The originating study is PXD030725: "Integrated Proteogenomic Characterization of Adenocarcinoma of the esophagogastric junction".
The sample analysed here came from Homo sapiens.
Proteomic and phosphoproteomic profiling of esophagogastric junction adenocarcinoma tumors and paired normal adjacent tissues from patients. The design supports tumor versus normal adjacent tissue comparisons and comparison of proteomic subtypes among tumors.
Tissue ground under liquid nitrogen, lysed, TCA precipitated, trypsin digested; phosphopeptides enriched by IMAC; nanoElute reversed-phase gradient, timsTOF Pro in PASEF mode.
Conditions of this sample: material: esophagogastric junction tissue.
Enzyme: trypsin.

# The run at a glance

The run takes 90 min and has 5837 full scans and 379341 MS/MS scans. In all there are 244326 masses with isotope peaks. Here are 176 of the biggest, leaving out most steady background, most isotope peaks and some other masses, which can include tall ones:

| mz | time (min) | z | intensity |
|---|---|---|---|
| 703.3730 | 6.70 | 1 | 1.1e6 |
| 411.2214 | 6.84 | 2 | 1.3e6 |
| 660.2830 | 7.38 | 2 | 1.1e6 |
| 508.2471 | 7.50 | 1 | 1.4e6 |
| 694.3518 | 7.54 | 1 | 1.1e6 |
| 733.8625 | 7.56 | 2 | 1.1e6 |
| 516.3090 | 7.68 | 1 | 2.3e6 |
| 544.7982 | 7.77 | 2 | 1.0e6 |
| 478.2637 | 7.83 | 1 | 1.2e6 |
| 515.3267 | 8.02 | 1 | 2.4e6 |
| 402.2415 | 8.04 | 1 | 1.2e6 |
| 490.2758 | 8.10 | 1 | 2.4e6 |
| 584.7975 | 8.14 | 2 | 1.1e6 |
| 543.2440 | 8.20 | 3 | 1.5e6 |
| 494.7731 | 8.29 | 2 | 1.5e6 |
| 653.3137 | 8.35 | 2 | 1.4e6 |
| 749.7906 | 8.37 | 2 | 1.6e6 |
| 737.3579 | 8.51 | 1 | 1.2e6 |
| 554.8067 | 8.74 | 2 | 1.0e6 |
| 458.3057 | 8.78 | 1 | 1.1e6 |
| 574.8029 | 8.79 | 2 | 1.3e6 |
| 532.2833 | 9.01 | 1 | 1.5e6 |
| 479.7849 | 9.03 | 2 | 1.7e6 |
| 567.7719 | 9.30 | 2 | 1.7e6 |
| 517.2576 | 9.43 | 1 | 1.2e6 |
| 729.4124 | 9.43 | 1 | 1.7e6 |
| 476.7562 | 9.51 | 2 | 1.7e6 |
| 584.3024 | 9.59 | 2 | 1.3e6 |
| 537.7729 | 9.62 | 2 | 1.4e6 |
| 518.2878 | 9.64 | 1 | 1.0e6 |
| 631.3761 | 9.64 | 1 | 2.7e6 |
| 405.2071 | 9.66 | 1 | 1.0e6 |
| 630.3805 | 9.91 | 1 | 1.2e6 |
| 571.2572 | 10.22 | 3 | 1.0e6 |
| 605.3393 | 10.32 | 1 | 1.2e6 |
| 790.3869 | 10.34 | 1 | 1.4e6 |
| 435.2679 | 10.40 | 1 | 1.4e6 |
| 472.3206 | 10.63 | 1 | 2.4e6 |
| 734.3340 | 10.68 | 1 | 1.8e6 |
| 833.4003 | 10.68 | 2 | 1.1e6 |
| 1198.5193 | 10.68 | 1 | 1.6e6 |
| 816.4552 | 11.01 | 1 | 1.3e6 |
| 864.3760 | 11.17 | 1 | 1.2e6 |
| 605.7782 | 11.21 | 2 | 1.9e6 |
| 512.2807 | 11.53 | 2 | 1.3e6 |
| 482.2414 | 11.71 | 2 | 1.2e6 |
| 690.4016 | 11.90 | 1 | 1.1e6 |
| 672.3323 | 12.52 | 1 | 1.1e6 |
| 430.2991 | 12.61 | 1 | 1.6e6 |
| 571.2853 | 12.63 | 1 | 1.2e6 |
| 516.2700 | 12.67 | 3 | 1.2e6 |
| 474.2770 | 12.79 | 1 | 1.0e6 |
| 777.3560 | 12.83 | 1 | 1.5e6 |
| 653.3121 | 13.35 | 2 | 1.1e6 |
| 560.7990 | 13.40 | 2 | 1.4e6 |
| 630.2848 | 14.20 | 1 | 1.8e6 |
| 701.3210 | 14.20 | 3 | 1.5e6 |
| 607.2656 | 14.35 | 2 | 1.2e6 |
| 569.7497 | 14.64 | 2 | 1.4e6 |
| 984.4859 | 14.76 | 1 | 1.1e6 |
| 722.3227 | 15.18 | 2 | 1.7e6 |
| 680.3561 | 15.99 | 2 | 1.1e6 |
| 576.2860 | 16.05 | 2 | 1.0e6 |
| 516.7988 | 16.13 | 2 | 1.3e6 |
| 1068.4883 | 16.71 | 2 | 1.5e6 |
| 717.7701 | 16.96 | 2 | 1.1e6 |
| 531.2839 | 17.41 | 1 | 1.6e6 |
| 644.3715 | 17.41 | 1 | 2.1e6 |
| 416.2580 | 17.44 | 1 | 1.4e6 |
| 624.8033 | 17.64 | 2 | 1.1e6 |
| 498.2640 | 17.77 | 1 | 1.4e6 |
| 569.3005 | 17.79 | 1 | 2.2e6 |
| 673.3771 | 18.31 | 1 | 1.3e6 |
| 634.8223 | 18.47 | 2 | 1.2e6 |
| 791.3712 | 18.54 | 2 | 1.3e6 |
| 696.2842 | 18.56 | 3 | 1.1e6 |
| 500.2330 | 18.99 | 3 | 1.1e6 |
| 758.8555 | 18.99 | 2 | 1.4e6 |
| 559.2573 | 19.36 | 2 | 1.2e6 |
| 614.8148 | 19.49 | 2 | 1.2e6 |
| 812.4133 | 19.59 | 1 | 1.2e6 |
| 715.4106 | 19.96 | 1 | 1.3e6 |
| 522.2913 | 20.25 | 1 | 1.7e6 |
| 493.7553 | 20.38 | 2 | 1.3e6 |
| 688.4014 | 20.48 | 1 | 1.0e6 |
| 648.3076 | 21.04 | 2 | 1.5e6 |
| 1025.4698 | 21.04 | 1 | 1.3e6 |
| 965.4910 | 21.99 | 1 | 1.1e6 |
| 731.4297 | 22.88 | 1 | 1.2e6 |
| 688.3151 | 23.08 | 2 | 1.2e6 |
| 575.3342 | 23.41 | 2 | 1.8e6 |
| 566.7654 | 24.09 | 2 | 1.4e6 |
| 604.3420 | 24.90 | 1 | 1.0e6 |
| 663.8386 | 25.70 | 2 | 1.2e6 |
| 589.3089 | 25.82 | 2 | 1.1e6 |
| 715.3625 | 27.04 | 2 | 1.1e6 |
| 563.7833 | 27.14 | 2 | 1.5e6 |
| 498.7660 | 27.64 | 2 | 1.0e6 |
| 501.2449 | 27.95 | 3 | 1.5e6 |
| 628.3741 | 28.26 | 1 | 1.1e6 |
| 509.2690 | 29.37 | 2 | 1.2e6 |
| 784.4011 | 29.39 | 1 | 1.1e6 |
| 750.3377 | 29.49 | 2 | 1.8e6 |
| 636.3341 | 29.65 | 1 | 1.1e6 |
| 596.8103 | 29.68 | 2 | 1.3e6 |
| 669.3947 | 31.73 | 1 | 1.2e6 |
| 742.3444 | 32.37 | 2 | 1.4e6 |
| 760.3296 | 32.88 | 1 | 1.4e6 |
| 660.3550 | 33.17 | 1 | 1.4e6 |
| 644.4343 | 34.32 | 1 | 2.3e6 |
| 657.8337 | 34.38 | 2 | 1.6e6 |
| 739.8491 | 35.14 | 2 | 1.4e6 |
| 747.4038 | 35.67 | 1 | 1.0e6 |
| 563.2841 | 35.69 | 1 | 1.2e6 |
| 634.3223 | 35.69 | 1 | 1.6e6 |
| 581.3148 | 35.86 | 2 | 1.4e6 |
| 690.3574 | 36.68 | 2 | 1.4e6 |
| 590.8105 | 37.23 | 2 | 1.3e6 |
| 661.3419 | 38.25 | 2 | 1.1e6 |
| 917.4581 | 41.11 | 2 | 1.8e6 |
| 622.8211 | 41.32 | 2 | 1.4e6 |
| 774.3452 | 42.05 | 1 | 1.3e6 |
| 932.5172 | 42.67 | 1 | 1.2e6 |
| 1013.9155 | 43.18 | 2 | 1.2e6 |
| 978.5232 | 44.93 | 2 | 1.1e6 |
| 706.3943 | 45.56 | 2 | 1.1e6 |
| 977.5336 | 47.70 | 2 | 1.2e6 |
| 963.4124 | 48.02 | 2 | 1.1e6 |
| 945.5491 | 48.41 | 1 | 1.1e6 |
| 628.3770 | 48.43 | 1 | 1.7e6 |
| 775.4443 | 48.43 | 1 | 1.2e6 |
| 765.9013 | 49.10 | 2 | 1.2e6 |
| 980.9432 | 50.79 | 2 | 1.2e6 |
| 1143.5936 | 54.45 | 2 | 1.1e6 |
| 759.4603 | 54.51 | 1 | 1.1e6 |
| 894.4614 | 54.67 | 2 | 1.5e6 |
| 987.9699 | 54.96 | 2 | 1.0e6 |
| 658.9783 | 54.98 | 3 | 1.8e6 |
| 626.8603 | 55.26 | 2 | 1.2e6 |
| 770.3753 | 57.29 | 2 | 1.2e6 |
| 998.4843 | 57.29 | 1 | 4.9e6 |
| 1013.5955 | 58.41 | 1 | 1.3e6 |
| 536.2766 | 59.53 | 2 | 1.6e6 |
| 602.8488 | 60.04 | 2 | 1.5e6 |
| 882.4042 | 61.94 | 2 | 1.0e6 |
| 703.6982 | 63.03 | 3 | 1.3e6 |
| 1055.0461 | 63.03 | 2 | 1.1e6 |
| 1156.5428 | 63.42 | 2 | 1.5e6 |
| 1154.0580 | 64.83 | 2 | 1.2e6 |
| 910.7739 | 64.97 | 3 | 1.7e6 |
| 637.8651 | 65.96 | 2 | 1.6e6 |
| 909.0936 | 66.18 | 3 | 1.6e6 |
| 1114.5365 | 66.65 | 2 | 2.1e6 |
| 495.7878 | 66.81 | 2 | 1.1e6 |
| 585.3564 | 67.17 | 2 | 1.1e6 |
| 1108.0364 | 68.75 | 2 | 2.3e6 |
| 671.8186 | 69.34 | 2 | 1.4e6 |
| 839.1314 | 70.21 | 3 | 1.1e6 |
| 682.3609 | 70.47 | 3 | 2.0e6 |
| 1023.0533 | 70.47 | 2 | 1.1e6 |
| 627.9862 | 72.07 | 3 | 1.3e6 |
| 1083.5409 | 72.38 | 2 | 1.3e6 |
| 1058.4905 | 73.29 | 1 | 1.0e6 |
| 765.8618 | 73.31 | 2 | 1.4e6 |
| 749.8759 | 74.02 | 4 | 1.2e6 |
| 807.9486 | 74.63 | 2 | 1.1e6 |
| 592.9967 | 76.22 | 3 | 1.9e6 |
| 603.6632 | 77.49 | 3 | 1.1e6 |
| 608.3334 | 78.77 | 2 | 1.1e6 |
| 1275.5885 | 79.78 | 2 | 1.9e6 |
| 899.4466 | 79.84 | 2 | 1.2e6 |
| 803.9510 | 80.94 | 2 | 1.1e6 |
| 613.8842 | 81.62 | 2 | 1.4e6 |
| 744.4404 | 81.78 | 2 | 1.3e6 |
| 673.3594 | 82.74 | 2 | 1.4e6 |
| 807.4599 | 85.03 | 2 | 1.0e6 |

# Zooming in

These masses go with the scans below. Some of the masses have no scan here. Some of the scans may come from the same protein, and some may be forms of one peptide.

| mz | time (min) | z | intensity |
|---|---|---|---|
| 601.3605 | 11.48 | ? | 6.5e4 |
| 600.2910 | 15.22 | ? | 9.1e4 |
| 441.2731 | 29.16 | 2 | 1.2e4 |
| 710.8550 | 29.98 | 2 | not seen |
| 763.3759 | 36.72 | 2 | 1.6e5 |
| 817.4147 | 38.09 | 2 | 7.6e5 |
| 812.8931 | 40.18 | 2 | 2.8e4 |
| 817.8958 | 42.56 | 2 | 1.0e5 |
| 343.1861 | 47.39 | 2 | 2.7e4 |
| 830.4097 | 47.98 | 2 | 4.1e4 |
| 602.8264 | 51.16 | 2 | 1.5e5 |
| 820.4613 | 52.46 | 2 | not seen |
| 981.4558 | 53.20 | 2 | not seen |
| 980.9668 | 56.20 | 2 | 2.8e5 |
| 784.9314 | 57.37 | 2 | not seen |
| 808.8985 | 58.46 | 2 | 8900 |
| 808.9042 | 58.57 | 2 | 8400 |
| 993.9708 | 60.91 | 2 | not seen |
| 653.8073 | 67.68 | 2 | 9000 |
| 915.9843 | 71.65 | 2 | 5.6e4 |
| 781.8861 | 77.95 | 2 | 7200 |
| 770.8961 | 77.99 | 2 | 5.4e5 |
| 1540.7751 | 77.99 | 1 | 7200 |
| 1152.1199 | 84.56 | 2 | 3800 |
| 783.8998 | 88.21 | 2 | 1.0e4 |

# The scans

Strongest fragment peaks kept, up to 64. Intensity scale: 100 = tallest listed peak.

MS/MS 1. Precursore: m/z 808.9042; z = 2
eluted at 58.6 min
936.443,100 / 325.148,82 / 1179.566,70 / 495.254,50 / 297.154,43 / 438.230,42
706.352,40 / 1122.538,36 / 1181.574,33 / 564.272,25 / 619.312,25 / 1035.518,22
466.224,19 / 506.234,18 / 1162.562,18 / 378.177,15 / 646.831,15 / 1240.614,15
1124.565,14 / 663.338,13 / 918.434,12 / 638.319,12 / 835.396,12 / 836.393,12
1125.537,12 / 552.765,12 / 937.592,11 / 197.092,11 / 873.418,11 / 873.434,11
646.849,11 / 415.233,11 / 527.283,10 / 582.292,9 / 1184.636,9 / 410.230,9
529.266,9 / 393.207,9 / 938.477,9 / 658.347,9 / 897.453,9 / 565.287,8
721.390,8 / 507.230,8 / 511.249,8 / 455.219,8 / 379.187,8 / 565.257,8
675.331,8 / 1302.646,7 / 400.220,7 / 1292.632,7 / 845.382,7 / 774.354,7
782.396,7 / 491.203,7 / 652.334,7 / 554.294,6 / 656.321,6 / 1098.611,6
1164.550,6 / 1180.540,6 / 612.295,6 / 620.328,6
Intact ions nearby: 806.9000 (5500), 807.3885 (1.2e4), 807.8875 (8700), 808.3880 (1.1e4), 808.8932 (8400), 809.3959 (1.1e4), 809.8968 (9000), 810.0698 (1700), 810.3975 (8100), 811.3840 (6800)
Ion assignments: {"197.092": "b2", "297.154": "a3", "325.148": "b3", "378.177": "y3", "400.220": "internal SIQA", "438.230": "b4", "495.254": "b5", "506.234": "y4", "552.765": "y10-18^2+", "554.294": "a6", "564.272": "b6-18", "565.257": "b6-17", "582.292": "b6", "619.312": "y5", "638.319": "y12-17^2+", "646.831": "y12^2+", "663.338": "b7-18", "706.352": "y6", "782.396": "b8", "835.396": "y7", "836.393": "y7 iso1", "918.434": "y8-18", "936.443": "y8", "1035.518": "y9", "1122.538": "y10", "1162.562": "y11-17", "1179.566": "y11", "1292.632": "y12"}
Peptide call: VN[Ammonia-loss]QIGSVTESIQAC[Carbamidomethyl]K
Assignment confidence: 0.35
Alternatives: VN[Ammonia-loss]QIGSVTESLQAC[Carbamidomethyl]K (prob. 0.35); VNQ[Ammonia-loss]IGSVTESIQAC[Carbamidomethyl]K (prob. 0.05)
Source protein: Alpha-enolase (ENO1, P06733) (or a close relative), if the peptide is right

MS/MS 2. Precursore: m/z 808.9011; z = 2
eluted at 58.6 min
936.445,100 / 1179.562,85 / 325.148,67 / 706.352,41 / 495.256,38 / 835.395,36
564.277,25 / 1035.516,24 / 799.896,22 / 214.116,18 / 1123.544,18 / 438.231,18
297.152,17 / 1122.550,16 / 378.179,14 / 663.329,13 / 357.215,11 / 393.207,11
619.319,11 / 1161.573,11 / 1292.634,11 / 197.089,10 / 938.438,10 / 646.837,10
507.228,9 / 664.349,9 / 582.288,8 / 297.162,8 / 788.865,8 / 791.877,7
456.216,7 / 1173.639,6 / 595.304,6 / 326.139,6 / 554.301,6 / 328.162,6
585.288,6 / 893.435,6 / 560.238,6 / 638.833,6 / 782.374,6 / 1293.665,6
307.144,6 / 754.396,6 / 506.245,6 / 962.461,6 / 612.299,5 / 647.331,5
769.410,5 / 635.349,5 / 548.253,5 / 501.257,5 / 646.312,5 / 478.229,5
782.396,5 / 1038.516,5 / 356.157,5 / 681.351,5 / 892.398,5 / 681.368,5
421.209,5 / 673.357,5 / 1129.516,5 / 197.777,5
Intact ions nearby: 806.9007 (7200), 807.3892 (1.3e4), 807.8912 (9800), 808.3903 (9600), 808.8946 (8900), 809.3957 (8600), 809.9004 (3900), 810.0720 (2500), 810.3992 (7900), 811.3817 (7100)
Ion assignments: {"197.089": "b2-17", "214.116": "b2", "297.152": "a3", "307.144": "y2", "325.148": "b3", "357.215": "internal IGSV", "378.179": "y3", "421.209": "b4-17", "438.231": "b4", "478.229": "b5-17", "495.256": "b5", "506.245": "y4", "564.277": "b6-18", "582.288": "b6", "619.319": "y5", "646.837": "y12^2+", "681.351": "b7", "706.352": "y6", "782.396": "b8", "799.896": "precursor-18^2+", "835.395": "y7", "893.435": "b9-18", "936.445": "y8", "1035.516": "y9", "1122.550": "y10", "1123.544": "y10 iso1", "1161.573": "y11-18", "1179.562": "y11", "1292.634": "y12"}
Peptide call: VNQ[Ammonia-loss]IGSVTESIQAC[Carbamidomethyl]K
Assignment confidence: 0.35
Alternatives: VNQ[Ammonia-loss]IGSVTESLQAC[Carbamidomethyl]K (prob. 0.35); VN[Ammonia-loss]QIGSVTESIQAC[Carbamidomethyl]K (prob. 0.05)
Source protein: Alpha-enolase (ENO1, P06733) (or a close relative), if the peptide is right

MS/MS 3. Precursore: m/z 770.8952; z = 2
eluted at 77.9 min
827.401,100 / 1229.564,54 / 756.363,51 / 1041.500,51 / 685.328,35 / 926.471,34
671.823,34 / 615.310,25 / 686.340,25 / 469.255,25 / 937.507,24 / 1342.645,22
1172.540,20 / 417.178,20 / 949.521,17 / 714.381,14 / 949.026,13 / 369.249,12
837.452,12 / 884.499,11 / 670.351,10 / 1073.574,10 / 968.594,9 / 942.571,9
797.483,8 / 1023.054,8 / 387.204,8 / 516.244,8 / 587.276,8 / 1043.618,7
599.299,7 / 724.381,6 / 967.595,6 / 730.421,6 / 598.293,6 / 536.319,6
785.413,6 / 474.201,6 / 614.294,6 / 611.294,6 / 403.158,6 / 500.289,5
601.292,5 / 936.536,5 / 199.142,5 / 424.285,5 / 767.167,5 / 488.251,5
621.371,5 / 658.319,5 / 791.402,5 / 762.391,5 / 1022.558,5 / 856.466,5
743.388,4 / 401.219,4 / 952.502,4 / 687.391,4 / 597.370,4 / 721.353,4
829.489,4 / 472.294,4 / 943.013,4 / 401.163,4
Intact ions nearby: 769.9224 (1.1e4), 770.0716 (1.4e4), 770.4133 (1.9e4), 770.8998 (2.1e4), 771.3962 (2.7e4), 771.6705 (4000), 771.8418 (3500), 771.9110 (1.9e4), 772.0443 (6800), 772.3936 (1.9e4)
Ion assignments: {"199.142": "b2", "369.249": "b4", "401.219": "internal VIGM", "417.178": "internal IGMD", "469.255": "y3", "472.294": "a5", "500.289": "b5", "598.293": "y4", "615.310": "b6", "671.823": "y12^2+", "685.328": "y5", "714.381": "b7", "721.353": "y13^2+", "756.363": "y6", "762.391": "precursor-17^2+", "785.413": "b8", "827.401": "y7", "856.466": "b9", "926.471": "y8", "1041.500": "y9", "1172.540": "y10", "1229.564": "y11", "1342.645": "y12"}
Peptide call: VVIGMDVAASEFFR
Assignment confidence: 0.99
Source protein: Alpha-enolase (ENO1, P06733)
Probably co-isolated: TALHLATEMEELGLVTHLVTK (3+), giving b5 536.319, y5 597.370, y7 797.483, y9 967.595

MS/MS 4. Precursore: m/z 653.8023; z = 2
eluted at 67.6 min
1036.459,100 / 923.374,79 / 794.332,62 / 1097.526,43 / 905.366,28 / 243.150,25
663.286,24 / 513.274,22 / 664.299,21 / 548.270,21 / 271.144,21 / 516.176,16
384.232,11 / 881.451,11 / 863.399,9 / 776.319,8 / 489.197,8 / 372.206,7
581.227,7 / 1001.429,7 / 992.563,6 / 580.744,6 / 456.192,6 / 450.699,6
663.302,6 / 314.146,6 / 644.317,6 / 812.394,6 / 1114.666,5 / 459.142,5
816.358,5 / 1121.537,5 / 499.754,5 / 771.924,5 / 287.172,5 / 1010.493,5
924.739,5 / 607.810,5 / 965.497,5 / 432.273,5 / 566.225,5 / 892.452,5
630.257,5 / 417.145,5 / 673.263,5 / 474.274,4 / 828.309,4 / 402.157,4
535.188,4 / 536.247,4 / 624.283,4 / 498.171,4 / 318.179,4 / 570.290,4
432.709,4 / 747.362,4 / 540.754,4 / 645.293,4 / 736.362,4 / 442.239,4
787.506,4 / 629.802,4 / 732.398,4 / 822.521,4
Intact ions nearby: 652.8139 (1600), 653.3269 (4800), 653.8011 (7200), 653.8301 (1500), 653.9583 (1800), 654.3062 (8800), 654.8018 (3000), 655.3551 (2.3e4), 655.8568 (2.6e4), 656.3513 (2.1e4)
Ion assignments: {"243.150": "a2", "271.144": "b2", "384.232": "b3", "489.197": "internal IEMD", "513.274": "b4", "548.270": "y5", "644.317": "b5", "645.293": "precursor-17^2+", "663.302": "y6", "776.319": "y7-18", "794.332": "y7", "816.358": "b7", "905.366": "y8-18", "923.374": "y8", "1036.459": "y9"}
Peptide call: [Delta:H(2)C(2)]-LMIEMDGTENK
Assignment confidence: 0.85
Source protein: Alpha-enolase (ENO1, P06733)

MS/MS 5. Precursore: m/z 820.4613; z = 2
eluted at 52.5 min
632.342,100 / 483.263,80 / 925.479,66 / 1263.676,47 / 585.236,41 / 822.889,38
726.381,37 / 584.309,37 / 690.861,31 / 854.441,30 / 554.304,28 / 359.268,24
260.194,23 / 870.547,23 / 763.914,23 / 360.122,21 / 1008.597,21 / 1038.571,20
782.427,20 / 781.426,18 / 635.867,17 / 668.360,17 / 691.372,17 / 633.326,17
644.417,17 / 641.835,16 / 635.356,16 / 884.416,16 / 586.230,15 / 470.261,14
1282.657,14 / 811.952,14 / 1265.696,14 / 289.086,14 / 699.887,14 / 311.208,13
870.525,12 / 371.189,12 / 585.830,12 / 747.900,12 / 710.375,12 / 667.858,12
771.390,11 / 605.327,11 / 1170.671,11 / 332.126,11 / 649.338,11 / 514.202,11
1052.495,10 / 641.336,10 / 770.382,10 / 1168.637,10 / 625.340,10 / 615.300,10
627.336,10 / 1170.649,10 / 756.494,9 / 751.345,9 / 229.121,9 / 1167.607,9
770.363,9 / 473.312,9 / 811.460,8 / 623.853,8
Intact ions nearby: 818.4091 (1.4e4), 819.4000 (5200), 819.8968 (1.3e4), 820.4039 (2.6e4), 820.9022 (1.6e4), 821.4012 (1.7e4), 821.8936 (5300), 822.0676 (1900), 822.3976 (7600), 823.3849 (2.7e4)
Ion assignments: {"260.194": "y2", "359.268": "y3", "371.189": "b4", "470.261": "b5", "473.312": "y4", "584.309": "b10^2+", "585.830": "y9^2+", "605.327": "a6", "633.326": "b6", "641.336": "b11^2+", "690.861": "b12^2+", "691.372": "y11-17^2+", "699.887": "y11^2+", "756.494": "y6", "763.914": "y13^2+", "770.382": "b7", "811.460": "precursor-18^2+", "811.952": "precursor-17^2+", "870.547": "y7", "884.416": "b8", "1167.607": "b10", "1170.671": "y9"}
Peptide call: IGAEVYHNLK[Acetyl]NVIK
Assignment confidence: 0.85
Source protein: Alpha-enolase (ENO1, P06733)

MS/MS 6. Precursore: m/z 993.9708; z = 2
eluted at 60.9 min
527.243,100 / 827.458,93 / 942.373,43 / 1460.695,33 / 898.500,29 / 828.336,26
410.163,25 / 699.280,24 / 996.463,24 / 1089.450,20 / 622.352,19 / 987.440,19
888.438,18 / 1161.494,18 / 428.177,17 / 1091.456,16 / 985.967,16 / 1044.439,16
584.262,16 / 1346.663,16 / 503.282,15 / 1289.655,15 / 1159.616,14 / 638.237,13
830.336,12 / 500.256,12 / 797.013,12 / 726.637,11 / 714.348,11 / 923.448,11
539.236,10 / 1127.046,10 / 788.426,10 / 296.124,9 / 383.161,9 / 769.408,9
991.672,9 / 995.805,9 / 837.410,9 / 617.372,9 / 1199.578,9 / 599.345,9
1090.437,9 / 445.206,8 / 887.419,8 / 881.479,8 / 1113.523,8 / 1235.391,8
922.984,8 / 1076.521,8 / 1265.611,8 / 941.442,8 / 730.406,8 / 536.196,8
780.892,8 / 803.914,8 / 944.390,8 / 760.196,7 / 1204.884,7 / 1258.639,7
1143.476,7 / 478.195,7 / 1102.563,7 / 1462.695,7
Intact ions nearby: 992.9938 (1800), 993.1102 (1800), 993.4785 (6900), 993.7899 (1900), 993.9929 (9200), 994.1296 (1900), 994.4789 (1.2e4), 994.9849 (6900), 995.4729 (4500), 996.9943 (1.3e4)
Ion assignments: {"296.124": "b3-18", "410.163": "b4-18", "428.177": "b4", "503.282": "y4", "527.243": "b5", "584.262": "b6", "599.345": "y5-17", "730.406": "y6", "827.458": "y7", "828.336": "b8", "837.410": "y16^2+", "881.479": "y8-17", "898.500": "y8", "923.448": "y18^2+", "942.373": "b10", "1089.450": "b11", "1143.476": "b12-17", "1159.616": "y11", "1460.695": "y14"}
Peptide call: [Delta:H(2)C(2)]-DATNVGDEGGFAPNILENK
Assignment confidence: 0.90
Source protein: Alpha-enolase (ENO1, P06733)

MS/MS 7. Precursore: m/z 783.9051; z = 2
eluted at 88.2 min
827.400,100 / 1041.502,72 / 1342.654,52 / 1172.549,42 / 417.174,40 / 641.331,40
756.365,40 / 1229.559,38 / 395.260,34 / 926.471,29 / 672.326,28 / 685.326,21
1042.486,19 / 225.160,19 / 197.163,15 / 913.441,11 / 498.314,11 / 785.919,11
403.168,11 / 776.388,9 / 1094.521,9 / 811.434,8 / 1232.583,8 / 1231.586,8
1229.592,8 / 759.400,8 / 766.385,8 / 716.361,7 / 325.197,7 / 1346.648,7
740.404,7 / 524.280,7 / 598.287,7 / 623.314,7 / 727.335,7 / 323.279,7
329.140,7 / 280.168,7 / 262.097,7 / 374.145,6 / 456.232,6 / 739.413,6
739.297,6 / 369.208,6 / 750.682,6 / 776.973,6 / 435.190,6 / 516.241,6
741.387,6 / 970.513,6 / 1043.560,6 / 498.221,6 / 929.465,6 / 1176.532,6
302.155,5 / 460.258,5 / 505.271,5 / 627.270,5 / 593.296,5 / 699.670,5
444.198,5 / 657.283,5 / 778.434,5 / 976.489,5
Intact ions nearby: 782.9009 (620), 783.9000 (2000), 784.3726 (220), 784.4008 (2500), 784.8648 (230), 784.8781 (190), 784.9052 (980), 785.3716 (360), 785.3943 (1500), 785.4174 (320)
Compared with scan 3, the neutral mass is about 26.02 Da heavier. Shared peaks include scan 3's y5, y6, y7, y8, y9, y10, y11 and y12. Shifted by that mass: that scan's b2 to 225.160, b4 to 395.260, b6 to 641.331, b7 to 740.404, b8 to 811.434.
Ion assignments: {"197.163": "a2", "225.160": "b2", "302.155": "internal IGM", "395.260": "b4", "598.287": "y4", "623.314": "b6-18", "641.331": "b6", "685.326": "y5", "740.404": "b7", "756.365": "y6", "811.434": "b8", "827.400": "y7", "926.471": "y8", "1041.502": "y9", "1172.549": "y10", "1229.559": "y11", "1342.654": "y12"}
Peptide call: [Delta:H(2)C(2)]-VVIGMDVAASEFFR
Assignment confidence: 0.85
Source protein: Alpha-enolase (ENO1, P06733)

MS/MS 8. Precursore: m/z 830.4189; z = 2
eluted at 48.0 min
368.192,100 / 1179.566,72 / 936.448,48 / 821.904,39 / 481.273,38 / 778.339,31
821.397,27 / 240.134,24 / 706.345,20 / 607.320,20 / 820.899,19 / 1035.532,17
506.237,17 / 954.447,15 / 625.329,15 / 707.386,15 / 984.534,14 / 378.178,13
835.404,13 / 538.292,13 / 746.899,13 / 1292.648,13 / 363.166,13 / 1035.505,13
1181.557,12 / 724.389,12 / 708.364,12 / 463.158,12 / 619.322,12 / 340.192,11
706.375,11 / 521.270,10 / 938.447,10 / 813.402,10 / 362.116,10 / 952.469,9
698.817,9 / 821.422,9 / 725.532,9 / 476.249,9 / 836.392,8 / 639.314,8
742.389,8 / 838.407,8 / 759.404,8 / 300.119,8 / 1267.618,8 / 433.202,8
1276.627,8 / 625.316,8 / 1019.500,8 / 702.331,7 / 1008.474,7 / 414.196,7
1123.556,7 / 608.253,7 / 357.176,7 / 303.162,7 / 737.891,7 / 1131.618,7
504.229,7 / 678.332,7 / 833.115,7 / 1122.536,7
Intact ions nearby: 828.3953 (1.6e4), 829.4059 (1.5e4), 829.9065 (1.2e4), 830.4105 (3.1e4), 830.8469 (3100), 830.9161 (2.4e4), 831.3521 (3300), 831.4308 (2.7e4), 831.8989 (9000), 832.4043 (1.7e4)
Ion assignments: {"240.134": "b2", "340.192": "a3", "368.192": "b3", "378.178": "y3", "481.273": "b4", "506.237": "y4", "521.270": "b5-17", "538.292": "b5", "607.320": "b6-18", "619.322": "y5", "625.329": "b6", "706.345": "y6", "706.375": "b7-18", "707.386": "b7-17", "724.389": "b7", "821.422": "precursor-18^2+", "821.904": "precursor-17^2+", "835.404": "y7", "936.448": "y8", "1035.505": "y9", "1122.536": "y10", "1179.566": "y11", "1292.648": "y12"}
Peptide call: [Delta:H(2)C(2)]-VNQIGSVTESIQAC[Carbamidomethyl]K
Assignment confidence: 0.45
Alternatives: [Delta:H(2)C(2)]-VNQIGSVTESLQAC[Carbamidomethyl]K (prob. 0.45)
I/L variants: identical fragment masses.
Source protein: Alpha-enolase (ENO1, P06733) (or a close relative)

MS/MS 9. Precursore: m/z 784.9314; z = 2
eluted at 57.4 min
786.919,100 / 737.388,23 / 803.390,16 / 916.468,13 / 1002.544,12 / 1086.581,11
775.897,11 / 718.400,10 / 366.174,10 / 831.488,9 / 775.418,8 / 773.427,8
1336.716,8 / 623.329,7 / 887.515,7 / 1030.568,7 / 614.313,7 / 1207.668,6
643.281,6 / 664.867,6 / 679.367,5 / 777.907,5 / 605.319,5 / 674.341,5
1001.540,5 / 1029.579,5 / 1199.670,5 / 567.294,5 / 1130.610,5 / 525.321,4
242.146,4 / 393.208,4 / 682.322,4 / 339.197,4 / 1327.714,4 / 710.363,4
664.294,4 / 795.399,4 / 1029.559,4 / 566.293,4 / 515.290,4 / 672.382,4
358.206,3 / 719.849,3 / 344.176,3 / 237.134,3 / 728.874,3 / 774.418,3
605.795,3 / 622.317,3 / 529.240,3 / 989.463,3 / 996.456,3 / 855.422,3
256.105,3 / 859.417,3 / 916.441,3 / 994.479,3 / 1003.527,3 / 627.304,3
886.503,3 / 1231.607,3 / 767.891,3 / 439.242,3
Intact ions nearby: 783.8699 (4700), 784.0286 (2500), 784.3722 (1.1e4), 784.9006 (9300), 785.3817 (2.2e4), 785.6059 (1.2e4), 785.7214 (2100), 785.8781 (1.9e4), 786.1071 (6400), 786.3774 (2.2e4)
Ion assignments: {"242.146": "b2", "515.290": "y8^2+", "674.341": "y5", "803.390": "y6", "916.468": "y7", "1029.559": "y8", "1086.581": "y9", "1199.670": "y10", "1327.714": "y11"}
Peptide call: LQQLGLLEEEQLR
Assignment confidence: 0.90
Source protein: CD209 antigen (CD209, Q9NNX6)

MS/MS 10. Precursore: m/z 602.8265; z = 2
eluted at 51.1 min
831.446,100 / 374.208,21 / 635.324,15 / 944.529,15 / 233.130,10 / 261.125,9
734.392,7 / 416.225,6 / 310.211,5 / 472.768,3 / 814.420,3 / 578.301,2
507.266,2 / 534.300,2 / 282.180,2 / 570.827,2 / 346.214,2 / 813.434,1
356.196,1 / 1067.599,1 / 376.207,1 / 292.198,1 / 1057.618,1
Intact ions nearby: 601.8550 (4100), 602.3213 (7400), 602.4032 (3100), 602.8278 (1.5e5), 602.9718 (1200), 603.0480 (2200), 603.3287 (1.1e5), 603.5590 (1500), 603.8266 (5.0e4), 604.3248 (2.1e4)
Ion assignments: {"233.130": "a2", "261.125": "b2", "310.211": "b3-64", "346.214": "a3", "356.196": "b3-18", "374.208": "b3", "416.225": "y8^2+", "472.768": "y9^2+", "507.266": "y4", "570.827": "precursor-64^2+", "578.301": "y5", "635.324": "y6", "734.392": "y7", "814.420": "y8-17", "831.446": "y8", "944.529": "y9", "1057.618": "y10"}
Peptide call: M[Oxidation]ILPVGAANFR
Assignment confidence: 0.99
Source protein: Alpha-enolase (ENO1, P06733)

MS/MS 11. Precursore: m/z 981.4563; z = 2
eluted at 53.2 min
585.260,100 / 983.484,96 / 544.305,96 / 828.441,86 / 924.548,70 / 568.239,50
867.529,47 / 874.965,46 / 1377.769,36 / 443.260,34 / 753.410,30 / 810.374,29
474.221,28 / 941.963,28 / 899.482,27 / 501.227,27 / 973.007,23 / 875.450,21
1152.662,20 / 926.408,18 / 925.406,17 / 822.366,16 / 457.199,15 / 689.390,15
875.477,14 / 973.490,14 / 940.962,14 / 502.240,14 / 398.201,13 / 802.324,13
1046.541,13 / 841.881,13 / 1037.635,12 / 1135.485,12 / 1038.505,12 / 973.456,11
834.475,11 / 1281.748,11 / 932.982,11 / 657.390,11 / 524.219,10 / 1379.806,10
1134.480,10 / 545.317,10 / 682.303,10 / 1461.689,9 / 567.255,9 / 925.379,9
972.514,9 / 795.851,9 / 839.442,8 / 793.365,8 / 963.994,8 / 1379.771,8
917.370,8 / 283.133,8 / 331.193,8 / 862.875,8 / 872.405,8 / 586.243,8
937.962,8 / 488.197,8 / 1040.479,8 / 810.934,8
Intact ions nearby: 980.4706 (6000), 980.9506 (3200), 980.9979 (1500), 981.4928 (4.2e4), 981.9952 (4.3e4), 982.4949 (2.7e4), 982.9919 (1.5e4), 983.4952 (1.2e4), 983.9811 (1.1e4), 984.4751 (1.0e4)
Ion assignments: -
Peptide call: no peptide assigned

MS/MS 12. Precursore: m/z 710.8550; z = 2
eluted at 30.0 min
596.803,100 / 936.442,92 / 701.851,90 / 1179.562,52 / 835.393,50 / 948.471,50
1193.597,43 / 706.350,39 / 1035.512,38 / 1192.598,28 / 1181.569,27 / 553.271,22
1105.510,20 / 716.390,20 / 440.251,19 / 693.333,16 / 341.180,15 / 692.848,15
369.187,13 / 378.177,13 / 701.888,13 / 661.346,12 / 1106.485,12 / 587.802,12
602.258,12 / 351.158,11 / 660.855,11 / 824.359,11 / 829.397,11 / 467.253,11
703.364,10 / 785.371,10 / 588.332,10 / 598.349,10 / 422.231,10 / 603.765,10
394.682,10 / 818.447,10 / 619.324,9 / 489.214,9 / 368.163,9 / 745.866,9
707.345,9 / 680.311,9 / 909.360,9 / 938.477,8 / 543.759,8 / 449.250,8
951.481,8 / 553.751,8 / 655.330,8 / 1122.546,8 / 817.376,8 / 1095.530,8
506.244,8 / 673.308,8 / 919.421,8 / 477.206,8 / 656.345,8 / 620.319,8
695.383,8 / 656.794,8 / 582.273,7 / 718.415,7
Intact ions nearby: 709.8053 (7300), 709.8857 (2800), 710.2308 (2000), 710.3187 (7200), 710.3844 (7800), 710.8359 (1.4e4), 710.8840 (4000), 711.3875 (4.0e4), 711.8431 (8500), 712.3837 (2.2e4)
Ion assignments: {"378.177": "y3", "467.253": "b5-18", "489.214": "y4-17", "506.244": "y4", "553.271": "y10-17^2+", "619.324": "y5", "701.851": "precursor-18^2+", "706.350": "y6", "785.371": "b8-17", "817.376": "y7-18", "835.393": "y7", "919.421": "y8-17", "936.442": "y8", "1035.512": "y9", "1105.510": "y10-17", "1122.546": "y10", "1179.562": "y11"}
Peptide call: QIGSVTESIQAC[Carbamidomethyl]K
Assignment confidence: 0.50
Alternatives: QIGSVTESLQAC[Carbamidomethyl]K (prob. 0.50)
I/L variants: identical fragment masses.
Source protein: Alpha-enolase (ENO1, P06733) (or a close relative)

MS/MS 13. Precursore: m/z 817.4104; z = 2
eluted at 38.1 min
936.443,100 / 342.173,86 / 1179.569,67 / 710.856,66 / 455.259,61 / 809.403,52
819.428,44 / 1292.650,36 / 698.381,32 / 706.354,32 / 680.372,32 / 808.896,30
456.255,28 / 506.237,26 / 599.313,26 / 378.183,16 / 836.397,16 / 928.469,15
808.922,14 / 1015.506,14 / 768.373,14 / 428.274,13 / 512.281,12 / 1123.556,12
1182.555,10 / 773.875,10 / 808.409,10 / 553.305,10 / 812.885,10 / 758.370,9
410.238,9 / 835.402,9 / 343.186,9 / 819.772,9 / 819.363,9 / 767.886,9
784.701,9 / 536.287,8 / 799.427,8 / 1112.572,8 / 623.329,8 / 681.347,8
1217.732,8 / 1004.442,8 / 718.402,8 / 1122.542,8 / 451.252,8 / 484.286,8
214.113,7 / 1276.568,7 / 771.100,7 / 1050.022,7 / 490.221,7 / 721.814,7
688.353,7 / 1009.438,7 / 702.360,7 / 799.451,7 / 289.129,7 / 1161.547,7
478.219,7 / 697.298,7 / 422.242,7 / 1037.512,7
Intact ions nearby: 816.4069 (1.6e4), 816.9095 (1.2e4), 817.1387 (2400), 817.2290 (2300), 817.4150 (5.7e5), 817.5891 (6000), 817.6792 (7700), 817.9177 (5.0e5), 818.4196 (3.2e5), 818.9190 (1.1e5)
Ion assignments: {"289.129": "y2-18", "342.173": "b3", "378.183": "y3", "455.259": "b4", "484.286": "a5", "506.237": "y4", "512.281": "b5", "599.313": "b6", "680.372": "b7-18", "681.347": "b7-17", "698.381": "b7", "706.354": "y6", "710.856": "y13^2+", "767.886": "y14^2+", "799.427": "b8", "808.409": "precursor-18^2+", "808.896": "precursor-17^2+", "809.403": "precursor-17^2+ iso1", "835.402": "y7", "928.469": "b9", "936.443": "y8", "1015.506": "b10", "1122.542": "y10", "1161.547": "y11-18", "1179.569": "y11", "1292.650": "y12"}
Peptide call: VNQIGSVTESLQAC[Carbamidomethyl]K
Assignment confidence: 0.65
Alternatives: VNQIGSVTESIQAC[Carbamidomethyl]K (prob. 0.35)
I/L variants: identical fragment masses.
Source protein: Alpha-enolase (ENO1, P06733) (or a close relative)

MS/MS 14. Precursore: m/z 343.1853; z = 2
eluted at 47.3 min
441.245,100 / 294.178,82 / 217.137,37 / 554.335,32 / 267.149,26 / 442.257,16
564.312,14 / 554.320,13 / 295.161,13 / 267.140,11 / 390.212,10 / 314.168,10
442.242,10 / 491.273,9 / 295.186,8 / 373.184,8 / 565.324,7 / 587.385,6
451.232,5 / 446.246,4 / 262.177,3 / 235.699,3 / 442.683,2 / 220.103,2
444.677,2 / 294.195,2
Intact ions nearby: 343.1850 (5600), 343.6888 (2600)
Ion assignments: {"554.335": "y6"}
Peptide call: MPPVGGK
Assignment confidence: 0.60
Source protein: Betaine--homocysteine S-methyltransferase 1 (BHMT, Q93088), if the peptide is right

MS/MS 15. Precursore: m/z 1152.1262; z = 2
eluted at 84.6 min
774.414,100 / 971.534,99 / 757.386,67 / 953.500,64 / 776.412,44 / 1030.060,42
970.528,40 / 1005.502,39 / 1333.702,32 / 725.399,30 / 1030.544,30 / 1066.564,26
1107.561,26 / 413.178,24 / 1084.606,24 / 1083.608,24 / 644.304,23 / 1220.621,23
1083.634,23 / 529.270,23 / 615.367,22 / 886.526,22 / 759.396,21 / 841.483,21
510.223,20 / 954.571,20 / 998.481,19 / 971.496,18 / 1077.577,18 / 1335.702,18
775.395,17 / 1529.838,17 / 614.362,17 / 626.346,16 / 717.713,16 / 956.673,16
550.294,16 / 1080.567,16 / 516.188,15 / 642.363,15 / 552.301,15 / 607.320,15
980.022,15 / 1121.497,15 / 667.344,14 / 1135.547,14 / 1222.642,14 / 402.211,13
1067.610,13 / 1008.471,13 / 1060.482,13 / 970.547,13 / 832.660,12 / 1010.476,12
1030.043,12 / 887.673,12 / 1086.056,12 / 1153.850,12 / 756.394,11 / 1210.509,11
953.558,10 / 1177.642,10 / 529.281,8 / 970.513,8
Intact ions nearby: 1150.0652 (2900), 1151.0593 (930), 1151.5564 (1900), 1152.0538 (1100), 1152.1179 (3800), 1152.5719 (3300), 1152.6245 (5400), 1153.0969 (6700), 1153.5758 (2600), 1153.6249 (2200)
Ion assignments: {"550.294": "b5", "642.363": "internal PAFNVI", "757.386": "y7-17", "774.414": "y7", "953.500": "y9-17", "970.528": "y9", "971.496": "b19-17^2+", "980.022": "b19^2+", "1008.471": "b10", "1077.577": "b21-17^2+", "1083.608": "y10", "1084.606": "y10 iso1", "1107.561": "b11", "1220.621": "b12", "1333.702": "b13", "1529.838": "b15"}
Peptide call: HIADLAGNSEVILPVPAFNVIN
Assignment confidence: 0.90
Source protein: Alpha-enolase (ENO1, P06733)

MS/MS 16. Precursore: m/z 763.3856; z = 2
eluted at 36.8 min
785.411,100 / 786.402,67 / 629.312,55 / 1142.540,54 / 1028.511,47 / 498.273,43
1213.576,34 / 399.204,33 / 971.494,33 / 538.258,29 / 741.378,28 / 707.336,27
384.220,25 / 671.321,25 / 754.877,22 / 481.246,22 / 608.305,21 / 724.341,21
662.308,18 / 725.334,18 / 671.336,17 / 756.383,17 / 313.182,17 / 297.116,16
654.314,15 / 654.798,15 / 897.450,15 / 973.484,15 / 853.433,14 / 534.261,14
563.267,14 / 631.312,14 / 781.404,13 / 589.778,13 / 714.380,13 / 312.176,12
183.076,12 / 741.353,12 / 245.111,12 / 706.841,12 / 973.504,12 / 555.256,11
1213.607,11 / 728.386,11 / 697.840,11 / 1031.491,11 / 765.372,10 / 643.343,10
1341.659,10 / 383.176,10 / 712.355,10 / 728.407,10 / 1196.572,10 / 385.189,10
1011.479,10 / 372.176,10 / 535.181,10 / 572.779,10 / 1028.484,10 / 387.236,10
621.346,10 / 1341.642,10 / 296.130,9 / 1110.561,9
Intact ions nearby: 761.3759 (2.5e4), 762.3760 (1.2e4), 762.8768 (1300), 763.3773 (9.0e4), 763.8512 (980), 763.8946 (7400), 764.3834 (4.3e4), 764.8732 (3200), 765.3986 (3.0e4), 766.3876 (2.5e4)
Ion assignments: {"312.176": "y2", "313.182": "b3", "384.220": "b4", "399.204": "y3", "481.246": "b5-17", "498.273": "b5", "538.258": "b6-17", "563.267": "y10-17^2+", "629.312": "y5", "662.308": "y12-18^2+", "671.321": "y12^2+", "697.840": "y13-18^2+", "706.841": "y13^2+", "724.341": "b7-17", "728.386": "y6", "741.378": "b7", "754.877": "precursor-17^2+", "785.411": "y7", "897.450": "b9", "971.494": "y8", "1011.479": "b10-17", "1028.511": "b10", "1142.540": "y10", "1196.572": "b12-18", "1213.576": "y11", "1341.642": "y12"}
Peptide call: LAQANGWGVMVSHR
Assignment confidence: 0.99
Source protein: Alpha-enolase (ENO1, P06733)

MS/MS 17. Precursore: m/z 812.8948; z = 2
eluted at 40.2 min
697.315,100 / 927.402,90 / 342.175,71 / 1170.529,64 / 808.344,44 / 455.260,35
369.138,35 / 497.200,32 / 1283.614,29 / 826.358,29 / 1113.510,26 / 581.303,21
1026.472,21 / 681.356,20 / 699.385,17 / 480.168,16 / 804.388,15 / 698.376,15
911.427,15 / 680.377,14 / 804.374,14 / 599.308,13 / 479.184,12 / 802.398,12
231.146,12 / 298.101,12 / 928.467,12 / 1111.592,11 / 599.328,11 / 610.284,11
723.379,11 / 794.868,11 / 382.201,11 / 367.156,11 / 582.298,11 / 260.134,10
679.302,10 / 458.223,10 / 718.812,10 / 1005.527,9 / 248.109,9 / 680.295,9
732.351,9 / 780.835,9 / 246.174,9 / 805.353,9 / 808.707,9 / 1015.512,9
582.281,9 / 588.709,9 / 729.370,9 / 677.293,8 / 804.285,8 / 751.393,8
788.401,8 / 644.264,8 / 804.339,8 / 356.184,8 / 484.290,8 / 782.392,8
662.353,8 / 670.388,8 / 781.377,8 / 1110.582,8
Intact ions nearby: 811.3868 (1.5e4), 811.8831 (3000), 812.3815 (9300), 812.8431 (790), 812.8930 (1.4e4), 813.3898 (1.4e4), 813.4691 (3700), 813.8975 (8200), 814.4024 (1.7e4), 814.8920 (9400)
Ion assignments: {"298.101": "y2", "342.175": "b3", "369.138": "y3", "455.260": "b4", "458.223": "internal ESIQ", "480.168": "y4-17", "497.200": "y4", "581.303": "b6-18", "582.281": "b6-17", "599.308": "b6", "610.284": "y5", "670.388": "a7", "679.302": "y6-18", "680.295": "y6-17", "680.377": "b7-18", "681.356": "b7-17", "697.315": "y6", "698.376": "b7", "782.392": "b8-17", "804.388": "precursor-17^2+", "808.344": "y7-18", "826.358": "y7", "927.402": "y8", "928.467": "b9", "1015.512": "b10", "1026.472": "y9", "1110.582": "b11-18", "1113.510": "y10", "1170.529": "y11", "1283.614": "y12"}
Peptide call: VNQIGSVTESIQAC[Trioxidation]K
Assignment confidence: 0.45
Alternatives: VNQIGSVTESLQAC[Trioxidation]K (prob. 0.45)
I/L variants: identical fragment masses.
Source protein: Alpha-enolase (ENO1, P06733) (or a close relative)

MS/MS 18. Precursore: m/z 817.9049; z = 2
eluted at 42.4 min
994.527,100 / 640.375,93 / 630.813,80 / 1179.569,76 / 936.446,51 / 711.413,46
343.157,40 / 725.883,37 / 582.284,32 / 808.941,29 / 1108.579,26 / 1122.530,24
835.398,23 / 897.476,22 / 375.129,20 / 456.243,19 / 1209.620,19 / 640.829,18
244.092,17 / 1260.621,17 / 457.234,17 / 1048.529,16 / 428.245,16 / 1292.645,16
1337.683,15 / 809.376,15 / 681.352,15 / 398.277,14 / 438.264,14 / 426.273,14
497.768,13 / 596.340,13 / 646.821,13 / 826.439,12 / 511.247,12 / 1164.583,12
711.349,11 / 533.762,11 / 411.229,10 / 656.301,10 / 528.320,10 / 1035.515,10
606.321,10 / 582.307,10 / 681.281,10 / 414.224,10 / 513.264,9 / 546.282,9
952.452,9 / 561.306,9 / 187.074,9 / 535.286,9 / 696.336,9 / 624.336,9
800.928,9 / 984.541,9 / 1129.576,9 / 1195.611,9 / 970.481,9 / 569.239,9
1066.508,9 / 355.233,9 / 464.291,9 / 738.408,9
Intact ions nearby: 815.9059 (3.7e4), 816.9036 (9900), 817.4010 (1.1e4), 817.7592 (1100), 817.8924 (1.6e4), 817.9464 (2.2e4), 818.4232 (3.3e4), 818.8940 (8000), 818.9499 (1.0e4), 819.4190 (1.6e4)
Ion assignments: {"343.157": "b3", "428.245": "a4", "456.243": "b4", "513.264": "b5", "582.284": "b6-18", "646.821": "y12^2+", "681.352": "b7-18", "809.376": "precursor-17^2+", "835.398": "y7", "936.446": "y8", "1035.515": "y9", "1122.530": "y10", "1129.576": "b11", "1179.569": "y11", "1292.645": "y12"}
Peptide call: VN[Deamidated]QIGSVTESIQAC[Carbamidomethyl]K
Assignment confidence: 0.75
Alternatives: VNQ[Deamidated]IGSVTESIQAC[Carbamidomethyl]K (prob. 0.10); VNQ[Deamidated]IGSVTESLQAC[Carbamidomethyl]K (prob. 0.10)
Source protein: Alpha-enolase (ENO1, P06733) (or a close relative)

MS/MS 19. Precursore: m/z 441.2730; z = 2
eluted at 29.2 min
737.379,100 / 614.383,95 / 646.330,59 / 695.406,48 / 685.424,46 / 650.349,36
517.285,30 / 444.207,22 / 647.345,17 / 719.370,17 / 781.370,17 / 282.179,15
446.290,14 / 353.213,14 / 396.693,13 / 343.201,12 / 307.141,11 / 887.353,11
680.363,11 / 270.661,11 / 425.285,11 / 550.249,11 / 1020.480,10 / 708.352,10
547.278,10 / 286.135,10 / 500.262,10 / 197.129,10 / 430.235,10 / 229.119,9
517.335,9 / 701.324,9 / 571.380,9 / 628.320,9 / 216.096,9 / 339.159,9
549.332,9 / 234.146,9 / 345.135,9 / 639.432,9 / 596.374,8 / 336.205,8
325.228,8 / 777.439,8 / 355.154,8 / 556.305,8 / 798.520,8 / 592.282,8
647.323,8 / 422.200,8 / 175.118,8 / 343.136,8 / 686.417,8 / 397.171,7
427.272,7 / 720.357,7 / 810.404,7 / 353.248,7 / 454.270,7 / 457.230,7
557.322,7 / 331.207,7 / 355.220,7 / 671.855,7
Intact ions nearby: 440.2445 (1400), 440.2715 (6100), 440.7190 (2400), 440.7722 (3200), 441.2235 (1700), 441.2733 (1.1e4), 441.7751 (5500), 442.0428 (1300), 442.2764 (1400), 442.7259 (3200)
Ion assignments: {"197.129": "b2", "234.146": "y2", "282.179": "internal IAP", "446.290": "y4", "517.335": "y5", "549.332": "b6", "596.374": "y6-18", "614.383": "y6", "685.424": "y7", "798.520": "y8"}
Peptide call: T[Dehydrated]IAPALVSK
Assignment confidence: 0.90
Source protein: Alpha-enolase (ENO1, P06733)

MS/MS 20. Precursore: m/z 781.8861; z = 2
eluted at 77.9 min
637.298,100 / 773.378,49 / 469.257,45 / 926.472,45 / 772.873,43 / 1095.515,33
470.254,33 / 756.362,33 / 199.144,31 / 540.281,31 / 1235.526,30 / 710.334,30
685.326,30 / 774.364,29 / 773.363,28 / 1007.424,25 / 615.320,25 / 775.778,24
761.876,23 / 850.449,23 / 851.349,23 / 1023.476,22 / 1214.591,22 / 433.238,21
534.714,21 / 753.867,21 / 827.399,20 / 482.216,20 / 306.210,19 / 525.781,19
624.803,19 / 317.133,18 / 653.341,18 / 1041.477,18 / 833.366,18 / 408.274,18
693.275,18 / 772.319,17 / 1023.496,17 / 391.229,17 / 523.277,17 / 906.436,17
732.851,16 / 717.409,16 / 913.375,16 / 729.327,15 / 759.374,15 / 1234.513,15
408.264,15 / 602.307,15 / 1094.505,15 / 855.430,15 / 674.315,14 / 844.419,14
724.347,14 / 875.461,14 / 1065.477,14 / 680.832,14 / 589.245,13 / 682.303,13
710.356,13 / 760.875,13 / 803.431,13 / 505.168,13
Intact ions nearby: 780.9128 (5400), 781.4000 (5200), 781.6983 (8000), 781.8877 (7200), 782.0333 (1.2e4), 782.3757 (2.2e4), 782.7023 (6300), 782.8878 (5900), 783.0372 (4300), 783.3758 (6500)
Ion assignments: {"199.144": "b2", "469.257": "y3", "589.245": "y10-17^2+", "637.298": "b6", "685.326": "y5", "756.362": "y6", "772.873": "precursor-18^2+", "773.378": "precursor-17^2+", "827.399": "y7", "926.472": "y8", "1094.505": "b11", "1234.513": "y11-17"}
Peptide call: VVIGMDVAASEFFR, carrying a sodium ion in place of a proton (+21.982 Da) at an undetermined site
Assignment confidence: 0.40
Source protein: Alpha-enolase (ENO1, P06733), if the peptide is right

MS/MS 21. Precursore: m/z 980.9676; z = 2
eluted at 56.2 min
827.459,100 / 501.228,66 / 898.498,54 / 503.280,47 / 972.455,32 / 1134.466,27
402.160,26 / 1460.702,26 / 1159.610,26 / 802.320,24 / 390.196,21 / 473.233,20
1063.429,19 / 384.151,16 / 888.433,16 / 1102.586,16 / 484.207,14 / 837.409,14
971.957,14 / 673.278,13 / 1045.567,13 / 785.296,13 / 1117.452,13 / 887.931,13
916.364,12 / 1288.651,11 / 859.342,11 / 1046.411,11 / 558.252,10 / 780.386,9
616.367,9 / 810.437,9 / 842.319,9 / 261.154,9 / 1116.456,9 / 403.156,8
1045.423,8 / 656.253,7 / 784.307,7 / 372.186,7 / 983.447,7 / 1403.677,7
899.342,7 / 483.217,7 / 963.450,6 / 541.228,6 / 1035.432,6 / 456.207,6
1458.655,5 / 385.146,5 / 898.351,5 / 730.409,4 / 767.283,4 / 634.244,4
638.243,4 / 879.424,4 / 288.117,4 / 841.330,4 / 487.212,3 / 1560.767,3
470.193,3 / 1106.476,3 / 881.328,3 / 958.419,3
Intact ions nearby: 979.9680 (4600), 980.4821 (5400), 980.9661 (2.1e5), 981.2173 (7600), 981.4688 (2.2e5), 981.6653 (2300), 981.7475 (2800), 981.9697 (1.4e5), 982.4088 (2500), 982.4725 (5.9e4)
Compared with scan 6, the neutral mass is about 26.01 Da lighter. Shared peaks include scan 6's y4, y6, y7, y8, y11, y14 and y16^2+. Moved by the same mass: scan 6's b4 to 402.160, b5 to 501.228, b6 to 558.252, b8 to 802.320, b10 to 916.364.
Ion assignments: {"261.154": "y2", "288.117": "b3", "372.186": "y3-18", "384.151": "b4-18", "390.196": "y3", "402.160": "b4", "473.233": "a5", "483.217": "b5-18", "484.207": "b5-17", "501.228": "b5", "503.280": "y4", "541.228": "b6-17", "558.252": "b6", "616.367": "y5", "656.253": "b7-17", "673.278": "b7", "730.409": "y6", "780.386": "y15^2+", "784.307": "b8-18", "785.296": "b8-17", "802.320": "b8", "810.437": "y7-17", "827.459": "y7", "837.409": "y16^2+", "841.330": "b9-18", "842.319": "b9-17", "859.342": "b9", "879.424": "y17-17^2+", "887.931": "y17^2+", "888.433": "y17^2+ iso1", "898.351": "b10-18", "898.498": "y8", "899.342": "b10-17", "916.364": "b10", "971.957": "precursor-18^2+", "972.455": "precursor-17^2+", "1035.432": "a11", "1045.423": "b11-18", "1045.567": "y9", "1046.411": "b11-17", "1063.429": "b11", "1102.586": "y10", "1106.476": "a12", "1116.456": "b12-18", "1117.452": "b12-17", "1134.466": "b12", "1159.610": "y11", "1288.651": "y12", "1403.677": "y13", "1458.655": "b15", "1460.702": "y14"}
Peptide call: DATNVGDEGGFAPNILENK
Assignment confidence: 0.99
Source protein: Alpha-enolase (ENO1, P06733)

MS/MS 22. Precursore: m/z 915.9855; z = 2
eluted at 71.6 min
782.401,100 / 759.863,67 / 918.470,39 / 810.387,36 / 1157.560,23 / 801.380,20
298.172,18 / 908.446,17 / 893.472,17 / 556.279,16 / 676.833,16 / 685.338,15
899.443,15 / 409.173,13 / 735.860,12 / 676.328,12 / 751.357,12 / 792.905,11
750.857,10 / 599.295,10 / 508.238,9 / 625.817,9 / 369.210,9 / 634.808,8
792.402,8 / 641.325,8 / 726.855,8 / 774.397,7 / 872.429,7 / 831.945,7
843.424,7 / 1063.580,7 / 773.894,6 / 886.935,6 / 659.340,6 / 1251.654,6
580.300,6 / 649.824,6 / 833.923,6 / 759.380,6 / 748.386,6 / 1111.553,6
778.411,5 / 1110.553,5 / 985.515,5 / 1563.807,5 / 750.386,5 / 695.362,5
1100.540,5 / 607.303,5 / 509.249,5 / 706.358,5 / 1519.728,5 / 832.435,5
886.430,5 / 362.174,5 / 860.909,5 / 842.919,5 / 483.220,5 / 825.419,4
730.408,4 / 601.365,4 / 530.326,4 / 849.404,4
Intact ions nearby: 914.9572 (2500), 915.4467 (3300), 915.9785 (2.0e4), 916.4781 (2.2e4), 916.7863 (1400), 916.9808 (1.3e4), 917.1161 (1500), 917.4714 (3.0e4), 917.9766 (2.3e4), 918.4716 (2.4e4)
Ion assignments: {"530.326": "y4", "580.300": "b7", "601.365": "y5", "730.408": "y6", "750.386": "b9-18", "773.894": "y15-17^2+", "774.397": "y15-17^2+ iso1", "782.401": "y15^2+", "825.419": "b10", "831.945": "y16^2+", "893.472": "y7", "1063.580": "y9", "1251.654": "y11", "1563.807": "y15"}
Peptide call: [Delta:H(2)C(2)]-AAVPSGASTGIYEALELR
Assignment confidence: 0.85
Source protein: Alpha-enolase (ENO1, P06733) (or a close relative)

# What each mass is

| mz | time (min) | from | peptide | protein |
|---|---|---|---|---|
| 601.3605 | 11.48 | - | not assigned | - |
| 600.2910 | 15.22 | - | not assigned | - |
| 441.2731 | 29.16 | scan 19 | T[Dehydrated]IAPALVSK | ENO1 |
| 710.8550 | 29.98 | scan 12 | QIGSVTESIQAC[Carbamidomethyl]K (I or L uncertain) | ENO1 (or a close relative) |
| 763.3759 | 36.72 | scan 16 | LAQANGWGVMVSHR | ENO1 |
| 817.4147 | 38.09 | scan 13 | VNQIGSVTESLQAC[Carbamidomethyl]K (I or L uncertain) | ENO1 (or a close relative) |
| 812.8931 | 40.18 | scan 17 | VNQIGSVTESIQAC[Trioxidation]K (I or L uncertain) | ENO1 (or a close relative) |
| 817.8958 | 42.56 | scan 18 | VN[Deamidated]QIGSVTESIQAC[Carbamidomethyl]K (site uncertain) | ENO1 (or a close relative) |
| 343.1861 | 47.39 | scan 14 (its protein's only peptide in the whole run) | MPPVGGK (uncertain) | BHMT, if the peptide is right (rests on one peptide) |
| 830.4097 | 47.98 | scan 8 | [Delta:H(2)C(2)]-VNQIGSVTESIQAC[Carbamidomethyl]K (I or L uncertain) | ENO1 (or a close relative) |
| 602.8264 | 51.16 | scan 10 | M[Oxidation]ILPVGAANFR | ENO1 |
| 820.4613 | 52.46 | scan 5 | IGAEVYHNLK[Acetyl]NVIK | ENO1 |
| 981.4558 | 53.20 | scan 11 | not assigned | - |
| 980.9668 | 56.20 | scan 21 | DATNVGDEGGFAPNILENK | ENO1 |
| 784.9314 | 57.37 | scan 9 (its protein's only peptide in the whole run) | LQQLGLLEEEQLR | CD209 (rests on one peptide) |
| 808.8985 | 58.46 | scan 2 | VNQ[Ammonia-loss]IGSVTESIQAC[Carbamidomethyl]K (only a guess) | ENO1 (or a close relative), if the peptide is right |
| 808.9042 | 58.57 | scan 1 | VN[Ammonia-loss]QIGSVTESIQAC[Carbamidomethyl]K (only a guess) | ENO1 (or a close relative), if the peptide is right |
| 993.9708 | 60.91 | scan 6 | [Delta:H(2)C(2)]-DATNVGDEGGFAPNILENK | ENO1 |
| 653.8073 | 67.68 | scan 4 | [Delta:H(2)C(2)]-LMIEMDGTENK | ENO1 |
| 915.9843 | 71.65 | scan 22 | [Delta:H(2)C(2)]-AAVPSGASTGIYEALELR | ENO1 (or a close relative) |
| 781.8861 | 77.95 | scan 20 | VVIGMDVAASEFFR with a sodium ion in place of a proton (+21.982 Da); the site is not settled (only a guess) | ENO1, if the peptide is right |
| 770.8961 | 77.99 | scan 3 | VVIGMDVAASEFFR | ENO1 |
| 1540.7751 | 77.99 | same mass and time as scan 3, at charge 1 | VVIGMDVAASEFFR | ENO1 |
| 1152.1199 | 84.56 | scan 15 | HIADLAGNSEVILPVPAFNVIN | ENO1 |
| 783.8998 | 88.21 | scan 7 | [Delta:H(2)C(2)]-VVIGMDVAASEFFR | ENO1 |

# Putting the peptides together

- Scans 3, 4, 5, 6, 7, 8, 10, 12, 13, 15, 16, 17, 18, 19, 21 and 22: 12 peptides of Alpha-enolase (ENO1, P06733). These scans cover residues 33-50, 72-80, 93-103, 133-154, 169-179, 184-197, 203-221, 240-253 and 344-372 of its 434 residues. 4 of the peptides could also come from a close relative. Scans 1, 2 and 20 may belong here too.